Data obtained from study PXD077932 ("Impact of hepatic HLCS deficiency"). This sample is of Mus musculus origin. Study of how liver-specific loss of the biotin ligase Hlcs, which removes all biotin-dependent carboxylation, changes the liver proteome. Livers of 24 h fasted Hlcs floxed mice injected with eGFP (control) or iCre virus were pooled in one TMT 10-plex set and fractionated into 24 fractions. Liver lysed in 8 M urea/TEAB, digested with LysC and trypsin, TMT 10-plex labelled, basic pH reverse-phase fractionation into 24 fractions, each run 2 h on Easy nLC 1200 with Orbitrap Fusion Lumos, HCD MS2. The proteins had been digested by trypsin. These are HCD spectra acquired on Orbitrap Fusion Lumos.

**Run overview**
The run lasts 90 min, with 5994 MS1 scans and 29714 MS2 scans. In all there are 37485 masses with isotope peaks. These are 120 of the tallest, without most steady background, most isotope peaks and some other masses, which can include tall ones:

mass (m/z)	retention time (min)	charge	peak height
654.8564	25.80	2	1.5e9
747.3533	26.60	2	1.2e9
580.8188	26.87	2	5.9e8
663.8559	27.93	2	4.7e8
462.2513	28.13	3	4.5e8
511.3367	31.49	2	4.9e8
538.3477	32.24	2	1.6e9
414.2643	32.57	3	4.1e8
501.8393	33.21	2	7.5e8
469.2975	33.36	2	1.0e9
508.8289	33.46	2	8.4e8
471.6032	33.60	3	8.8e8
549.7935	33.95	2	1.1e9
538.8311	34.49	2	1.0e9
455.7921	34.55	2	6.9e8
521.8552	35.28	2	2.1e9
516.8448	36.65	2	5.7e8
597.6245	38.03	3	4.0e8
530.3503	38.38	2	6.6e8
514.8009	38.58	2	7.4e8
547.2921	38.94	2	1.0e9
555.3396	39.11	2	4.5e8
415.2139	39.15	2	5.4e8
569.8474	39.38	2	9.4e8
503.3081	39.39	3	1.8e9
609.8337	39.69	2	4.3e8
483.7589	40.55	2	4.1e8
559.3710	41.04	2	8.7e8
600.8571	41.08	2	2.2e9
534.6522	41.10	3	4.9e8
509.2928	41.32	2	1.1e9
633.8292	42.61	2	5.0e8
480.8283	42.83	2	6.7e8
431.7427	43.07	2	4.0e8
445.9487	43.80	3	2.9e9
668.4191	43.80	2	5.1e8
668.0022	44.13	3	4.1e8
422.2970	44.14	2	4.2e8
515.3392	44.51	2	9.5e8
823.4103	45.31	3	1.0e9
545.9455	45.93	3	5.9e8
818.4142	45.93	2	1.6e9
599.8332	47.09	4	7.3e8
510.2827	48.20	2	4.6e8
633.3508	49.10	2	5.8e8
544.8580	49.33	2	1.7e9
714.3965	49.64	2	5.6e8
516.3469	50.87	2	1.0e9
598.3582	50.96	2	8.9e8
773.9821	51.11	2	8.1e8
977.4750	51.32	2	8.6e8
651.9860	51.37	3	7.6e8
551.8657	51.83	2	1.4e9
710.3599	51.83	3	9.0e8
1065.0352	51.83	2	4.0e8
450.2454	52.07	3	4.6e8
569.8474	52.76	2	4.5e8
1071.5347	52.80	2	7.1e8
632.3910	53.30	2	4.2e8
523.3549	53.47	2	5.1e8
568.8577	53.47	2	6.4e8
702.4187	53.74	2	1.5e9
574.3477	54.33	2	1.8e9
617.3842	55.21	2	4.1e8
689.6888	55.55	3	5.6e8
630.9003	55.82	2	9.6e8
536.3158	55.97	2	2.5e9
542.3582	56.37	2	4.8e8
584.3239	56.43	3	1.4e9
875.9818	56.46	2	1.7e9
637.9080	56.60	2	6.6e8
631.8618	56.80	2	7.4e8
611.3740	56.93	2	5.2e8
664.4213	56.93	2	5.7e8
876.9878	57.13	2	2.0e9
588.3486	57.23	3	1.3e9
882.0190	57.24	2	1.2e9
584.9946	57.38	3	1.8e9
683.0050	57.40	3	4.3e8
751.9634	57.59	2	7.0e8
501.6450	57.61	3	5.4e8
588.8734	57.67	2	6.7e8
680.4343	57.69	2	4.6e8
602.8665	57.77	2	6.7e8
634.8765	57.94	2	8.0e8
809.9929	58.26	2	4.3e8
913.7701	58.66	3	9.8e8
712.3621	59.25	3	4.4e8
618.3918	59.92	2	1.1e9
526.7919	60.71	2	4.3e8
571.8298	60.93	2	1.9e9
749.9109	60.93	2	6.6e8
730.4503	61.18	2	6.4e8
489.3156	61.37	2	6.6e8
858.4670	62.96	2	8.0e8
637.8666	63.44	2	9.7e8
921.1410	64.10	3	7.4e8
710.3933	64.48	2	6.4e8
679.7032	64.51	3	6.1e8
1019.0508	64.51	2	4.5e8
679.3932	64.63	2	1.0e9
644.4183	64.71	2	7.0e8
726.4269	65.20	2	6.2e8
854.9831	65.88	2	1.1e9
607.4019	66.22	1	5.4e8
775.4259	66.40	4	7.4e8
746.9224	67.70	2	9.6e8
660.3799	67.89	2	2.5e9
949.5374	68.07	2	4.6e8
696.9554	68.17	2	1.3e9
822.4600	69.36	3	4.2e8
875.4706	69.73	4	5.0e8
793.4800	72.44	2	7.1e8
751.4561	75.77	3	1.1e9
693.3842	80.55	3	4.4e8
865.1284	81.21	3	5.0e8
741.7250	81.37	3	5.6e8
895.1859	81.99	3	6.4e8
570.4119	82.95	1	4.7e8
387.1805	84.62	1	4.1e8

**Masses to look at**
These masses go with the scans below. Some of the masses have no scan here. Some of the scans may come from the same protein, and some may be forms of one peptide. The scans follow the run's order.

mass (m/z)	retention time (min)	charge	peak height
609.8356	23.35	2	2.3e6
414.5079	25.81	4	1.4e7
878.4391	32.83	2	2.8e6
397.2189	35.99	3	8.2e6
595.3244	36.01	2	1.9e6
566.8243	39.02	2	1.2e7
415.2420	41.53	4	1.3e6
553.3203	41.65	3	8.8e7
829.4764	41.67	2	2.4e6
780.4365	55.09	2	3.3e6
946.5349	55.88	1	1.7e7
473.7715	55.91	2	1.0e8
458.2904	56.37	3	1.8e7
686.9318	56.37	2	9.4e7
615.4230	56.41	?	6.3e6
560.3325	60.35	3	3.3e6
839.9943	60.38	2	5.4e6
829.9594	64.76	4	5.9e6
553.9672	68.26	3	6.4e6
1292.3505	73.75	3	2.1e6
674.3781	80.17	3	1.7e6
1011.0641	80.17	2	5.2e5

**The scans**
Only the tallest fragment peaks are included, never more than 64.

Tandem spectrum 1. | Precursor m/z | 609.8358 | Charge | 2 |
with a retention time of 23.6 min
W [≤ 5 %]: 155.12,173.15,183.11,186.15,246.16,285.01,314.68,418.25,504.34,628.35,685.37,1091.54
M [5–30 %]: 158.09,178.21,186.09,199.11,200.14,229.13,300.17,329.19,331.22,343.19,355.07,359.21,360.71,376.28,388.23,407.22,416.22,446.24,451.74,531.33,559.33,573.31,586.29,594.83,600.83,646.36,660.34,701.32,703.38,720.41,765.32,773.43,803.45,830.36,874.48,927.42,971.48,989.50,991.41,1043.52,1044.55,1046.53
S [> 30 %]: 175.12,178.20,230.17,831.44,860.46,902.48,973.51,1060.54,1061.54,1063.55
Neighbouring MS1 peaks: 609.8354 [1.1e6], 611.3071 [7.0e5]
Top candidate: (tmt)-ESLSGQAAAR
P(correct): 99%
Also possible: none found
Source protein: Cytochrome b-c1 complex subunit Rieske, mitochondrial (Uqcrfs1, Q9CR68)
Fragment ions:
y1-17 158.09
y1 175.12
internal-GQ 186.09
y2-17 229.13
cleaved tag 230.17
y2 246.16
y3-17 300.17
a1 331.22
b1 359.21
y4 388.23
a2 418.25
b2 446.24
a3 531.33
b3 559.33
y6 573.31
precursor-18^2+ 600.83
b4-18 628.35
b4 646.36
y7 660.34
b5-18 685.37
b5 703.38
y8 773.43
a6 803.45
b6 831.44
y9 860.46
a7 874.48
b7 902.48
b8 973.51
b9 1044.55

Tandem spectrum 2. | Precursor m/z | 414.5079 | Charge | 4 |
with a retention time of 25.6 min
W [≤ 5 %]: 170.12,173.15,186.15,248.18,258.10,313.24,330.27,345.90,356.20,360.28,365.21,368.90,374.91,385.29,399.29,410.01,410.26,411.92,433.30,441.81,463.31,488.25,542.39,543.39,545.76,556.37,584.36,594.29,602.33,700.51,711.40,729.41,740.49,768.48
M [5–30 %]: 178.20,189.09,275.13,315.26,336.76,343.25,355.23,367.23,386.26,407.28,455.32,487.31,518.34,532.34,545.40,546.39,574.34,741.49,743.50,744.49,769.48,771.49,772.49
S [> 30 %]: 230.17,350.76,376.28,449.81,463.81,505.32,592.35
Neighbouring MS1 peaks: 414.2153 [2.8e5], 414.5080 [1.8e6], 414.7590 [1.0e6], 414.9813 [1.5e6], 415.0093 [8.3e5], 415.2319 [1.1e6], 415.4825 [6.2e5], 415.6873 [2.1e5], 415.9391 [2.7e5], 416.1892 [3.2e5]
Top candidate: (tmt)-IK(tmt)PEHSEK(tmt)
P(correct): 99%
Also possible: none found
Source protein: Calpastatin (Cast, P51125)
Fragment ions:
cleaved tag 230.17
a1 315.26
b1 343.25
b2^2+ 350.76
b5^3+ 355.23
y4-18^2+ 356.20
y4^2+ 365.21
y1 376.28
b3^2+ 399.29
precursor-18^4+ 410.01
precursor-18^4+ isotope 410.26
internal-K(tmt)P 455.32
b4^2+ 463.81
y2-18 487.31
y2 505.32
b5^2+ 532.34
y3-18 574.34
internal-K(tmt)PE 584.36
y3 592.35
b2 700.51
y4-18 711.40
y4 729.41

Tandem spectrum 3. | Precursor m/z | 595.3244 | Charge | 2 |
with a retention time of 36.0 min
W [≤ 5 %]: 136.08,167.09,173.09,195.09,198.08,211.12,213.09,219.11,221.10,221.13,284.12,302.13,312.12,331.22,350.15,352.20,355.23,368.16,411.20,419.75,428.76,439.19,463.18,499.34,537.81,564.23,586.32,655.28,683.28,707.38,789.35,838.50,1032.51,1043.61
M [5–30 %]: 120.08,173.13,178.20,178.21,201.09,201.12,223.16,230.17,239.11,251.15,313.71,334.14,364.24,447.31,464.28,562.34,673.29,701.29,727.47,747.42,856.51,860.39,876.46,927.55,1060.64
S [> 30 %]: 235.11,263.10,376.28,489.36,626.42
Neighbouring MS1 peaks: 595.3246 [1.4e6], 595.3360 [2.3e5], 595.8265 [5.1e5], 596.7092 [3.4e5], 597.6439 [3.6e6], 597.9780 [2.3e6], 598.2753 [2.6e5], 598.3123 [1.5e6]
Top candidate: DFAETHIK(tmt)
P(correct): 99%
Also possible: none found
Source protein: Leucine-rich PPR motif-containing protein, mitochondrial (Lrpprc, Q6PB66)
Fragment ions:
Imm-F 120.08
internal-AE-28 173.09
internal-AE 201.09
internal-TH-28 211.12
internal-FA 219.11
internal-TH-18 221.10
internal-HI-28 223.16
cleaved tag 230.17
a2 235.11
internal-TH 239.11
internal-HI 251.15
b2 263.10
internal-AET-18 284.12
internal-AET 302.13
b3 334.14
internal-ETH-18 350.15
internal-THI 352.20
y4-18^2+ 355.23
y4^2+ 364.24
internal-ETH 368.16
y1 376.28
y5-18^2+ 419.75
y5^2+ 428.76
internal-AETH 439.19
b4 463.18
y6^2+ 464.28
y2 489.36
y7^2+ 537.81
b5 564.23
precursor-18^2+ 586.32
y3 626.42
a6 673.29
b6-18 683.28
b6 701.29
y4 727.47
y5-18 838.50
y5 856.51
y6 927.55

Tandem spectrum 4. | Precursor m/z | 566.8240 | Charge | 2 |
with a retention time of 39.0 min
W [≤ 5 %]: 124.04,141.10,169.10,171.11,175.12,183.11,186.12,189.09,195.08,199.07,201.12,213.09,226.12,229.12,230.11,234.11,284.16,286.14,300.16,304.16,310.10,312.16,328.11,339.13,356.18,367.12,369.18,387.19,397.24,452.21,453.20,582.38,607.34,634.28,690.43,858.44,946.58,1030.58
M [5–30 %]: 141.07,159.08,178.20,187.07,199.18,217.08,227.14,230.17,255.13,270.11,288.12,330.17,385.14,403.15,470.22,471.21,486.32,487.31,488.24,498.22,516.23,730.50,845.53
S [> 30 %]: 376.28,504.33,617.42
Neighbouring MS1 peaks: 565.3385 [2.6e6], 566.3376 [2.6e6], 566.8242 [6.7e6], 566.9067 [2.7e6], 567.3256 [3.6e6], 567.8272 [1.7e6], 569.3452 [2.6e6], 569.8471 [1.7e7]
Top candidate: GETDLIQK(tmt)
P(correct): 99%
Also possible: none found
Source protein: Leucine-rich PPR motif-containing protein, mitochondrial (Lrpprc, Q6PB66)
Fragment ions:
a2 159.08
b2 187.07
internal-TD-28 189.09
internal-TD-18 199.07
internal-DL-28 201.12
internal-TD 217.08
internal-DL 229.12
cleaved tag 230.17
b3-18 270.11
b3 288.12
internal-TDL-18 312.16
internal-TDL 330.17
y1 376.28
b4-18 385.14
b4 403.15
y2-18 486.32
y2-17 487.31
a5 488.24
b5-18 498.22
y2 504.33
b5 516.23
y3 617.42
y4 730.50
y5 845.53
y6 946.58

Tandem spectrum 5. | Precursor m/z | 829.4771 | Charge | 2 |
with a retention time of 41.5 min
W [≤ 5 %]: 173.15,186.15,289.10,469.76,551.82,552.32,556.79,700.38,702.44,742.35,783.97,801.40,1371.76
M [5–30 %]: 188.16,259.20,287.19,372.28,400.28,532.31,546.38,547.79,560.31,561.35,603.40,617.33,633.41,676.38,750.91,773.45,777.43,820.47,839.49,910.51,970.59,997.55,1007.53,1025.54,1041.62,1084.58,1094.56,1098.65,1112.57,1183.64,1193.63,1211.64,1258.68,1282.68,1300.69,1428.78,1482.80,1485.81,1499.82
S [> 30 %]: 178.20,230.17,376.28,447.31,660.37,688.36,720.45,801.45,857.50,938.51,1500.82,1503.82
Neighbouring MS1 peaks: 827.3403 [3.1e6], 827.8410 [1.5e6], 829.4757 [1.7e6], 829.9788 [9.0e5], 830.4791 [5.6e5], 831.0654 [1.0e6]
Top candidate: (tmt)-GLC(cam)GAIHSSVAK(tmt)
P(correct): 99%
Also possible: none found
Source protein: ATP synthase F(1) complex subunit gamma, mitochondrial (Atp5f1c, Q91VR2)
Fragment ions:
cleaved tag 230.17
a1 259.20
b1 287.19
internal-C(cam)GA 289.10
a2 372.28
y1 376.28
b2 400.28
y2 447.31
b7^2+ 469.76
a3 532.31
y3 546.38
b9-18^2+ 547.79
b9^2+ 556.79
b3 560.31
b4 617.33
y4 633.41
a5 660.37
b5 688.36
y5-18 702.44
y5 720.45
a6 773.45
b6 801.45
precursor-18^2+ 820.47
y6-18 839.49
y6 857.50
a7 910.51
b7 938.51
y7 970.59
a8 997.55
b8-18 1007.53
b8 1025.54
y8 1041.62
a9 1084.58
b9-18 1094.56
y9 1098.65
b9 1112.57
a10 1183.64
b10-18 1193.63
b10 1211.64
y10 1258.68
b11 1282.68
y11 1371.76

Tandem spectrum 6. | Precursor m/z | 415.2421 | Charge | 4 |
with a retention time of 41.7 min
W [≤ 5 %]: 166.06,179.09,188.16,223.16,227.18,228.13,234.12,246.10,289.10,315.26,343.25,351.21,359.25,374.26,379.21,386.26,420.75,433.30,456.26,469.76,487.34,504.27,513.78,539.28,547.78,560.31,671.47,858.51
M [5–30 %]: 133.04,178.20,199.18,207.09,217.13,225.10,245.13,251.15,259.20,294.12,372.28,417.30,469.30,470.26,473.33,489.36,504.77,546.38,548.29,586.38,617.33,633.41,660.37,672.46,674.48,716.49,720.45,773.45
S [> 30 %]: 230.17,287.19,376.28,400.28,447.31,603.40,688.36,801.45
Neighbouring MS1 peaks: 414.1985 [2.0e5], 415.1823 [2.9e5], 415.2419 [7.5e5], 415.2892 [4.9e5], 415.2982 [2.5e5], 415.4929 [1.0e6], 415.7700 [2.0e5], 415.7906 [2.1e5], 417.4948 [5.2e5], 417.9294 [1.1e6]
The same neutral mass as scan 5, in a different charge state and at about the same time. Shared peaks include scan 5's b5, b6, b7^2+, y1, y2, y3, y4 and y5.
Top candidate: (tmt)-GLC(cam)GAIHSSVAK(tmt)
P(correct): 99%
Also possible: none found
Source protein: ATP synthase F(1) complex subunit gamma, mitochondrial (Atp5f1c, Q91VR2)
Fragment ions:
Imm-C(cam) 133.04
internal-HS-18 207.09
internal-IH-28 223.16
internal-HS 225.10
cleaved tag 230.17
internal-IH 251.15
a1 259.20
b1 287.19
internal-C(cam)GA 289.10
y1-17 359.25
a2 372.28
y1 376.28
internal-GAIH 379.21
b2 400.28
y2 447.31
b7^2+ 469.76
b8-18^2+ 504.27
y3 546.38
b9-18^2+ 547.78
b3 560.31
b4 617.33
y4 633.41
a5 660.37
b5 688.36
y5 720.45
a6 773.45
b6 801.45

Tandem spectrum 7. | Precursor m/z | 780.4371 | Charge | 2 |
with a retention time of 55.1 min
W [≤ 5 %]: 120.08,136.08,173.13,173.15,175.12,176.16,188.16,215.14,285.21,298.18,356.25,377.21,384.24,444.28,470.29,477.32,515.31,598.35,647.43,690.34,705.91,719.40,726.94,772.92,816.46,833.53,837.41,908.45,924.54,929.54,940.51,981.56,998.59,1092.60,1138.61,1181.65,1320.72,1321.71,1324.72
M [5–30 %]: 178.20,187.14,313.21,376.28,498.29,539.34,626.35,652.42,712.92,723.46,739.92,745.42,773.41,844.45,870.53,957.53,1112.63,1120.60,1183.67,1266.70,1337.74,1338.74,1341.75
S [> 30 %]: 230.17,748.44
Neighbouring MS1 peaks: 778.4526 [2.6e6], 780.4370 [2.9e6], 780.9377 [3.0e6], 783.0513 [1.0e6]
Top candidate: (tmt)-M(ox)ANQFALYK(tmt)
P(correct): 99%
Also possible: none found
Source protein: Leucine-rich PPR motif-containing protein, mitochondrial (Lrpprc, Q6PB66)
Fragment ions:
Imm-F 120.08
Imm-Y 136.08
cleaved tag 230.17
y1 376.28
b1 377.21
b2-64 384.24
b3-64 498.29
y2 539.34
b4-64 626.35
y3 652.42
b4 690.34
y4 723.46
precursor-64^2+ 748.44
b5-64 773.41
b5 837.41
b6-64 844.45
y5 870.53
b6 908.45
b7-64 957.53
y6-17 981.56
y6 998.59
y7 1112.63
b8-64 1120.60
y8 1183.67

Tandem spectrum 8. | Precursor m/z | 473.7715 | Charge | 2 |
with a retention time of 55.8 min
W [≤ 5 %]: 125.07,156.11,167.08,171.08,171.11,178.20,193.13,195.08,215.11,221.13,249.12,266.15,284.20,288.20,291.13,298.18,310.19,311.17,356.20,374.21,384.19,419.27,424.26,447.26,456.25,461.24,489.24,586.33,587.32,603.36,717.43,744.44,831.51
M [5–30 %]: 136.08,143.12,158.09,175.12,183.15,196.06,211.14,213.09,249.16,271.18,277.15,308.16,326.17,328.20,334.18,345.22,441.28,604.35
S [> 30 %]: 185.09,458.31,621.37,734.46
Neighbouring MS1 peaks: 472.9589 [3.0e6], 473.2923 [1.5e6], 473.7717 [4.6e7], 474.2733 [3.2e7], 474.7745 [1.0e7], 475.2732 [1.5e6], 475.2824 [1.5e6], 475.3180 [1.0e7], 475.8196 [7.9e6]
Top candidate: DPLYIGLR
P(correct): 99%
Also possible: none found
Source protein: NADP-dependent malic enzyme (Me1, P06801)
Fragment ions:
Imm-Y 136.08
internal-IG-28 143.12
y1-17 158.09
internal-IG 171.11
y1 175.12
internal-PL-28 183.15
a2 185.09
b2-18 195.08
internal-PL 211.14
b2 213.09
internal-LY-28 249.16
y2-17 271.18
internal-LY 277.15
internal-IGL 284.20
y2 288.20
a3 298.18
b3-18 308.16
b3 326.17
y3-17 328.20
internal-YIG 334.18
y3 345.22
internal-PLY 374.21
y4-17 441.28
internal-LYIG 447.26
y4 458.31
a4 461.24
b4 489.24
y5-17 604.35
y5 621.37
y6-17 717.43
y6 734.46
y7 831.51

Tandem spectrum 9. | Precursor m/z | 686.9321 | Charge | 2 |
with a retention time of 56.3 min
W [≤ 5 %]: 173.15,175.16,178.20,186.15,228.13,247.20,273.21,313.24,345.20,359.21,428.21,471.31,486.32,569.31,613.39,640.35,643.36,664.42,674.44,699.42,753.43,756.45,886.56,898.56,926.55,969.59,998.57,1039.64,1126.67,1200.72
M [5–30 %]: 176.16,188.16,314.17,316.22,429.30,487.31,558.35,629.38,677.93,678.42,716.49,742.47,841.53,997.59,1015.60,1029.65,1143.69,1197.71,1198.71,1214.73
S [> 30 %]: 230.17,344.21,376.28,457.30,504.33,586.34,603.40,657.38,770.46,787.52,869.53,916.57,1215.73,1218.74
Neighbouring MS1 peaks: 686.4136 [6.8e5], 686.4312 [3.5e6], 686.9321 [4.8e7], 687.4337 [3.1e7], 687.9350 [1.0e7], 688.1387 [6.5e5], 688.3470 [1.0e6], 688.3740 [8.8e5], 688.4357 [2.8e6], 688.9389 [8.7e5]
Top candidate: (tmt)-NLEAIVQK(tmt)
P(correct): 99%
Also possible: none found
Source protein: NADP-dependent malic enzyme (Me1, P06801)
Fragment ions:
internal-VQ 228.13
cleaved tag 230.17
internal-LEA 314.17
a1 316.22
b1 344.21
y1 376.28
a2 429.30
b2 457.30
y2-18 486.32
y2-17 487.31
y2 504.33
a3 558.35
b3-17 569.31
b3 586.34
y3 603.40
a4 629.38
b4-17 640.35
b4 657.38
precursor-18^2+ 677.93
precursor-17^2+ 678.42
y4 716.49
a5 742.47
b5-17 753.43
b5 770.46
y5 787.52
a6 841.53
b6 869.53
y6-18 898.56
y6 916.57
a7 969.59
b7 997.59
y7 1029.65

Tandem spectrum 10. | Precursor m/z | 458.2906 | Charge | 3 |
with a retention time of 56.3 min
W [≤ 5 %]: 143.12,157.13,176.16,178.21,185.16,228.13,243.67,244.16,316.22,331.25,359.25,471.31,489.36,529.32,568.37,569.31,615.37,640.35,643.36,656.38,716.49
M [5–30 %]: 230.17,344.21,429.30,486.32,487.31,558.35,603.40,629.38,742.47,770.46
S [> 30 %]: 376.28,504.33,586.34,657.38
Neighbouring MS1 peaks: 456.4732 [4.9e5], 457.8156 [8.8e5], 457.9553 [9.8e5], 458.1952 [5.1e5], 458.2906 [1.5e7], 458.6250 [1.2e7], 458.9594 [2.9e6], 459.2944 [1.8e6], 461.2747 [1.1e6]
Same neutral mass as scan 9, at another charge and at about the same time. Recurring here: scan 9's b1, b3, b4, b5, y1, y2, y3 and y4.
Top candidate: (tmt)-NLEAIVQK(tmt)
P(correct): 99%
Also possible: none found
Source protein: NADP-dependent malic enzyme (Me1, P06801)
Fragment ions:
internal-VQ 228.13
cleaved tag 230.17
y2-17^2+ 244.16
a1 316.22
b1 344.21
y1-17 359.25
y1 376.28
a2 429.30
y2-18 486.32
y2-17 487.31
y2 504.33
a3 558.35
b3-17 569.31
b3 586.34
y3 603.40
a4 629.38
b4-17 640.35
b4 657.38
y4 716.49
a5 742.47
b5 770.46

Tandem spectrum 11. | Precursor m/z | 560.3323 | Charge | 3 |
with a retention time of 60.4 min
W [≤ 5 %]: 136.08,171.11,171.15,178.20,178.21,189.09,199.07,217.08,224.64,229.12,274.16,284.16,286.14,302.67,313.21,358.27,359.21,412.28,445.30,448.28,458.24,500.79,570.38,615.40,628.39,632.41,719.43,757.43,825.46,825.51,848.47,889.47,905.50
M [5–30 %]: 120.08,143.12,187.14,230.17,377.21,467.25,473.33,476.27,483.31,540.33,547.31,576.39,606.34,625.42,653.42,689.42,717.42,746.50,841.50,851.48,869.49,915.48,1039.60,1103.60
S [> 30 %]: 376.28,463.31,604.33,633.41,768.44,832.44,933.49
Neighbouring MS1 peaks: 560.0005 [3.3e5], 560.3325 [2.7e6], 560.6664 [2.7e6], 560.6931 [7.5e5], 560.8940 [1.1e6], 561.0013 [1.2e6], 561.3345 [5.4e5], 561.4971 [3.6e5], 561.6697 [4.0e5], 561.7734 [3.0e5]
Top candidate: (tmt)-M(ox)VAGLDTIGLSK(tmt)
P(correct): 99%
Also possible: none found
Source protein: Leucine-rich PPR motif-containing protein, mitochondrial (Lrpprc, Q6PB66)
Fragment ions:
internal-VA-28 143.12
internal-VA 171.11
internal-DT-28 189.09
internal-DT-18 199.07
internal-DT 217.08
internal-LD 229.12
cleaved tag 230.17
internal-GLD 286.14
y1-18 358.27
y1 376.28
b1 377.21
b2-64 412.28
y2-18 445.30
a2 448.28
y2 463.31
b2 476.27
b3-64 483.31
b4-64 540.33
b3 547.31
y3 576.39
b4 604.33
y4-18 615.40
y4 633.41
b5-64 653.42
a5 689.42
b5 717.42
y5 746.50
b6-64 768.44
b6 832.44
b7-64 869.49
a7 905.50
b7-18 915.48
b7 933.49
b9-64 1039.60
b9 1103.60
Likely also present: (tmt)-VYNIEFNPPK(tmt)/3 at m/z 560.32, with y2 473.33, y3 570.38, b3 606.34, b4 719.43, b5 848.47

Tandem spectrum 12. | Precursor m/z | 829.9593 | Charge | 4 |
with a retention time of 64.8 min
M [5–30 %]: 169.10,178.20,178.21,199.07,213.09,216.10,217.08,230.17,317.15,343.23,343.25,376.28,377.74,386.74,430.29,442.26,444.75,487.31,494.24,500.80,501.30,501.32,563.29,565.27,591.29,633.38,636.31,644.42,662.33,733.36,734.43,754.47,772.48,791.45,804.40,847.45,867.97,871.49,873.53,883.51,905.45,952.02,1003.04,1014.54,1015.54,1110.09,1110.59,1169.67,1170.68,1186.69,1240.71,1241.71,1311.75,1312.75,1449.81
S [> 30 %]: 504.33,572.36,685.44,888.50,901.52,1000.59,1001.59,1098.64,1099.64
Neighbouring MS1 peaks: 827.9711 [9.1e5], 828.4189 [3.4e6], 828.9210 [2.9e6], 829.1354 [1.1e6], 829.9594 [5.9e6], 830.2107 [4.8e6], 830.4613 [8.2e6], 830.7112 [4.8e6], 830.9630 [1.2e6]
Top candidate: (tmt)-LSAAISEVVSQTPAPSTHAAAPLPGTEQK(tmt)
P(correct): 99%
Also possible: none found
Source protein: Calpastatin (Cast, P51125)
Fragment ions:
internal-PA 169.10
internal-SE-18 199.07
internal-SQ 216.10
internal-SE 217.08
cleaved tag 230.17
internal-SQT 317.15
b1 343.25
y1 376.28
b2 430.29
y6^2+ 444.75
y2-17 487.31
internal-PSTHA 494.24
y7^2+ 501.30
b3 501.32
y2 504.33
internal-PSTHAA 565.27
b4 572.36
internal-PAPSTH 591.29
y3 633.38
b5 685.44
y4 734.43
b6-18 754.47
b6 772.48
y5 791.45
a7 873.53
b7-18 883.51
y6 888.50
b7 901.52
b8 1000.59
y7 1001.59
y8 1098.64
y8 isotope 1099.64
b21^2+ 1110.09
b21^2+ isotope 1110.59
y9 1169.67
y9 isotope 1170.68
b10 1186.69
y10 1240.71
y10 isotope 1241.71
y11 1311.75

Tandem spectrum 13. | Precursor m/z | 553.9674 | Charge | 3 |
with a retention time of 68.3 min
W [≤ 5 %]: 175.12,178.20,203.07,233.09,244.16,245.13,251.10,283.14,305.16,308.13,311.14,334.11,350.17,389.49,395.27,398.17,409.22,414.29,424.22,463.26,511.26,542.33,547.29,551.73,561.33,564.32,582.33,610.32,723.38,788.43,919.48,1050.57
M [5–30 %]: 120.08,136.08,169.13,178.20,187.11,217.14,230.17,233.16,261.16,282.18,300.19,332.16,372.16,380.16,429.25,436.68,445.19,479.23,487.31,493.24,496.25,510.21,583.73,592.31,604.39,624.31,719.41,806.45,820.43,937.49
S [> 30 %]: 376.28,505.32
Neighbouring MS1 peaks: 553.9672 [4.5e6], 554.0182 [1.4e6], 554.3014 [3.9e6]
Top candidate: LFYSVLMSDVEK(tmt)
P(correct): 99%
Also possible: none found
Source protein: NADP-dependent malic enzyme (Me1, P06801)
Fragment ions:
Imm-F 120.08
Imm-Y 136.08
internal-SV 187.11
internal-SD 203.07
internal-LM-28 217.14
cleaved tag 230.17
internal-YS-18 233.09
a2 233.16
y2-18^2+ 244.16
internal-LM 245.13
internal-YS 251.10
b2 261.16
internal-SVL-18 282.18
internal-FY-28 283.14
internal-SVL 300.19
internal-FY 311.14
internal-YSV-18 332.16
internal-MSD 334.11
internal-YSV 350.17
y1 376.28
internal-FYS-18 380.16
internal-FYS 398.17
b3 424.22
internal-YSVL 463.26
y2-18 487.31
b4-18 493.24
y2 505.32
b4 511.26
a5 582.33
b5-18 592.31
y3 604.39
b5 610.32
y4 719.41
y5-18 788.43
y5 806.45
y6-18 919.48
y6 937.49
y7 1050.57

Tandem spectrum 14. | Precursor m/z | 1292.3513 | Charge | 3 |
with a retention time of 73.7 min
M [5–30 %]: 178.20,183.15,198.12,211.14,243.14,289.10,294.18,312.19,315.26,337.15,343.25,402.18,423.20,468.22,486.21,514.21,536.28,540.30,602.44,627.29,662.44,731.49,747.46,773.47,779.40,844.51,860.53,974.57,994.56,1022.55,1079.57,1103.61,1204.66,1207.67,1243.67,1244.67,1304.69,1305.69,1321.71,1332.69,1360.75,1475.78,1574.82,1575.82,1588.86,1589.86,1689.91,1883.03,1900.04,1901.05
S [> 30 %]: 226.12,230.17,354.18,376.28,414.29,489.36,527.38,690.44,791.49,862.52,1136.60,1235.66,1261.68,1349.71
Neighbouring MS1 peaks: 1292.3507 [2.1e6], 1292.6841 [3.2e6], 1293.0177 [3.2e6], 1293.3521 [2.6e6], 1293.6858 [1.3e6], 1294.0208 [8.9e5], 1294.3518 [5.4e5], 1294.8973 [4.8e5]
Top candidate: (tmt)-LALYTAC(cam)GGVNPQQC(cam)LPITLDVGTENEELLK(tmt)
P(correct): 99%
Also possible: none found
Source protein: NADP-dependent malic enzyme (Me1, P06801)
Fragment ions:
internal-LP-28 183.15
internal-PQ-28 198.12
internal-LP 211.14
internal-PQ 226.12
cleaved tag 230.17
internal-QC(cam) 289.10
internal-PIT-18 294.18
internal-PIT 312.19
a1 315.26
b1 343.25
internal-PQQ 354.18
y1 376.28
internal-QC(cam)L 402.18
b2 414.29
internal-NPQQ 468.22
y2 489.36
internal-PQQC(cam) 514.21
b3 527.38
internal-PITLD 540.30
y3 602.44
internal-PQQC(cam)L 627.29
a4 662.44
b4 690.44
y4 731.49
b5-18 773.47
b5 791.49
b6-18 844.51
y5 860.53
b6 862.52
y6 974.57
a7 994.56
b7 1022.55
b8 1079.57
y7 1103.61
b9 1136.60
y8 1204.66
a10 1207.67
b10 1235.66
y9-18 1243.67
y9-18 isotope 1244.67
y9 1261.68
a11 1321.71
b11-17 1332.69
b11 1349.71
y10 1360.75
y11 1475.78
b13 1574.82
b13 isotope 1575.82
y12 1588.86
y12 isotope 1589.86
y13 1689.91
y15-17 1883.03
y15 1900.04
y15 isotope 1901.05

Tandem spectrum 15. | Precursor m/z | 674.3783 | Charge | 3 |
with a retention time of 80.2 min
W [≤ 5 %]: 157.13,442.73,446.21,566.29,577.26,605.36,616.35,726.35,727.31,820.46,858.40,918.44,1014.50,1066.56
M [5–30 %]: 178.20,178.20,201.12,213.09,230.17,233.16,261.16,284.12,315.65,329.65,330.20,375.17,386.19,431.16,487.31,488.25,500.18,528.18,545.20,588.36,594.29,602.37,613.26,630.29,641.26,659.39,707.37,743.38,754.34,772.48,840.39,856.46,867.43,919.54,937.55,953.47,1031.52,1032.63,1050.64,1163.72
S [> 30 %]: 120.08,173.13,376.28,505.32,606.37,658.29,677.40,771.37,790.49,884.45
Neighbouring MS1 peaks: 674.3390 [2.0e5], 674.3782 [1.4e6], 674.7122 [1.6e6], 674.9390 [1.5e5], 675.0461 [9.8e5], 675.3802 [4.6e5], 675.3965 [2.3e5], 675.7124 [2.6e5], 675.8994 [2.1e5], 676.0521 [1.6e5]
Top candidate: SIPDAM(ox)NLILFLATEK(tmt)
P(correct): 95%
Also possible: none found
Source protein: Leucine-rich PPR motif-containing protein, mitochondrial (Lrpprc, Q6PB66)
Fragment ions:
Imm-F 120.08
a2 173.13
b2 201.12
internal-PD 213.09
cleaved tag 230.17
internal-LF-28 233.16
internal-LF 261.16
internal-PDA 284.12
y4-18^2+ 330.20
internal-M(ox)NL 375.17
y1 376.28
internal-PDAM(ox) 431.16
internal-AM(ox)NL 446.21
y2-18 487.31
internal-M(ox)NLI 488.25
y2 505.32
internal-PDAM(ox)N 545.20
y3-18 588.36
y3 606.37
b6-18 613.26
internal-PDAM(ox)NL 658.29
y4-18 659.39
y4 677.40
b7-18 727.31
y5-18 772.48
y5 790.49
b8-18 840.39
b8 858.40
y6-18 919.54
y6 937.55
b9-18 953.47
y7-18 1032.63
y7 1050.64
b10-18 1066.56
y8 1163.72

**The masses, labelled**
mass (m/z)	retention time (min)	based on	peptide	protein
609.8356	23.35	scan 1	(tmt)-ESLSGQAAAR	Uqcrfs1
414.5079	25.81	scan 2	(tmt)-IK(tmt)PEHSEK(tmt)	Cast
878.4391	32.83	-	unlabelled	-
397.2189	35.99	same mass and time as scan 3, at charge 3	DFAETHIK(tmt)	Lrpprc
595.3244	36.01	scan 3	DFAETHIK(tmt)	Lrpprc
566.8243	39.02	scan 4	GETDLIQK(tmt)	Lrpprc
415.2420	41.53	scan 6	(tmt)-GLC(cam)GAIHSSVAK(tmt)	Atp5f1c
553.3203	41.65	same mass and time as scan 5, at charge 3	(tmt)-GLC(cam)GAIHSSVAK(tmt)	Atp5f1c
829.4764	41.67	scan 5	(tmt)-GLC(cam)GAIHSSVAK(tmt)	Atp5f1c
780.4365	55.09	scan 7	(tmt)-M(ox)ANQFALYK(tmt)	Lrpprc
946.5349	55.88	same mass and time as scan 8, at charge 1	DPLYIGLR	Me1
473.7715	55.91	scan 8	DPLYIGLR	Me1
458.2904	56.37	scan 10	(tmt)-NLEAIVQK(tmt)	Me1
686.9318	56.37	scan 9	(tmt)-NLEAIVQK(tmt)	Me1
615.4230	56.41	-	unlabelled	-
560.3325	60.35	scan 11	(tmt)-M(ox)VAGLDTIGLSK(tmt)	Lrpprc
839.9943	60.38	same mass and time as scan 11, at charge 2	(tmt)-M(ox)VAGLDTIGLSK(tmt)	Lrpprc
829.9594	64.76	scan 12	(tmt)-LSAAISEVVSQTPAPSTHAAAPLPGTEQK(tmt)	Cast
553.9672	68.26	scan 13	LFYSVLMSDVEK(tmt)	Me1
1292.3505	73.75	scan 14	(tmt)-LALYTAC(cam)GGVNPQQC(cam)LPITLDVGTENEELLK(tmt)	Me1
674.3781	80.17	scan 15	SIPDAM(ox)NLILFLATEK(tmt)	Lrpprc
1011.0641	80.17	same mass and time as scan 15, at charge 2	SIPDAM(ox)NLILFLATEK(tmt)	Lrpprc

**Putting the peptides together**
- Scans 2 and 12: 2 peptides of Calpastatin (Cast, P51125). These scans cover residues 613-641 and 677-684 of its 788 residues.
- Scans 3, 4, 7, 11 and 15: 5 peptides of Leucine-rich PPR motif-containing protein, mitochondrial (Lrpprc, Q6PB66). These scans cover residues 333-348, 868-875, 1090-1097, 1163-1174 and 1242-1250 of its 1392 residues.
- Scans 8, 9, 10, 13 and 14: 4 peptides of NADP-dependent malic enzyme (Me1, P06801). These scans cover residues 85-96, 174-212 and 363-370 of its 572 residues.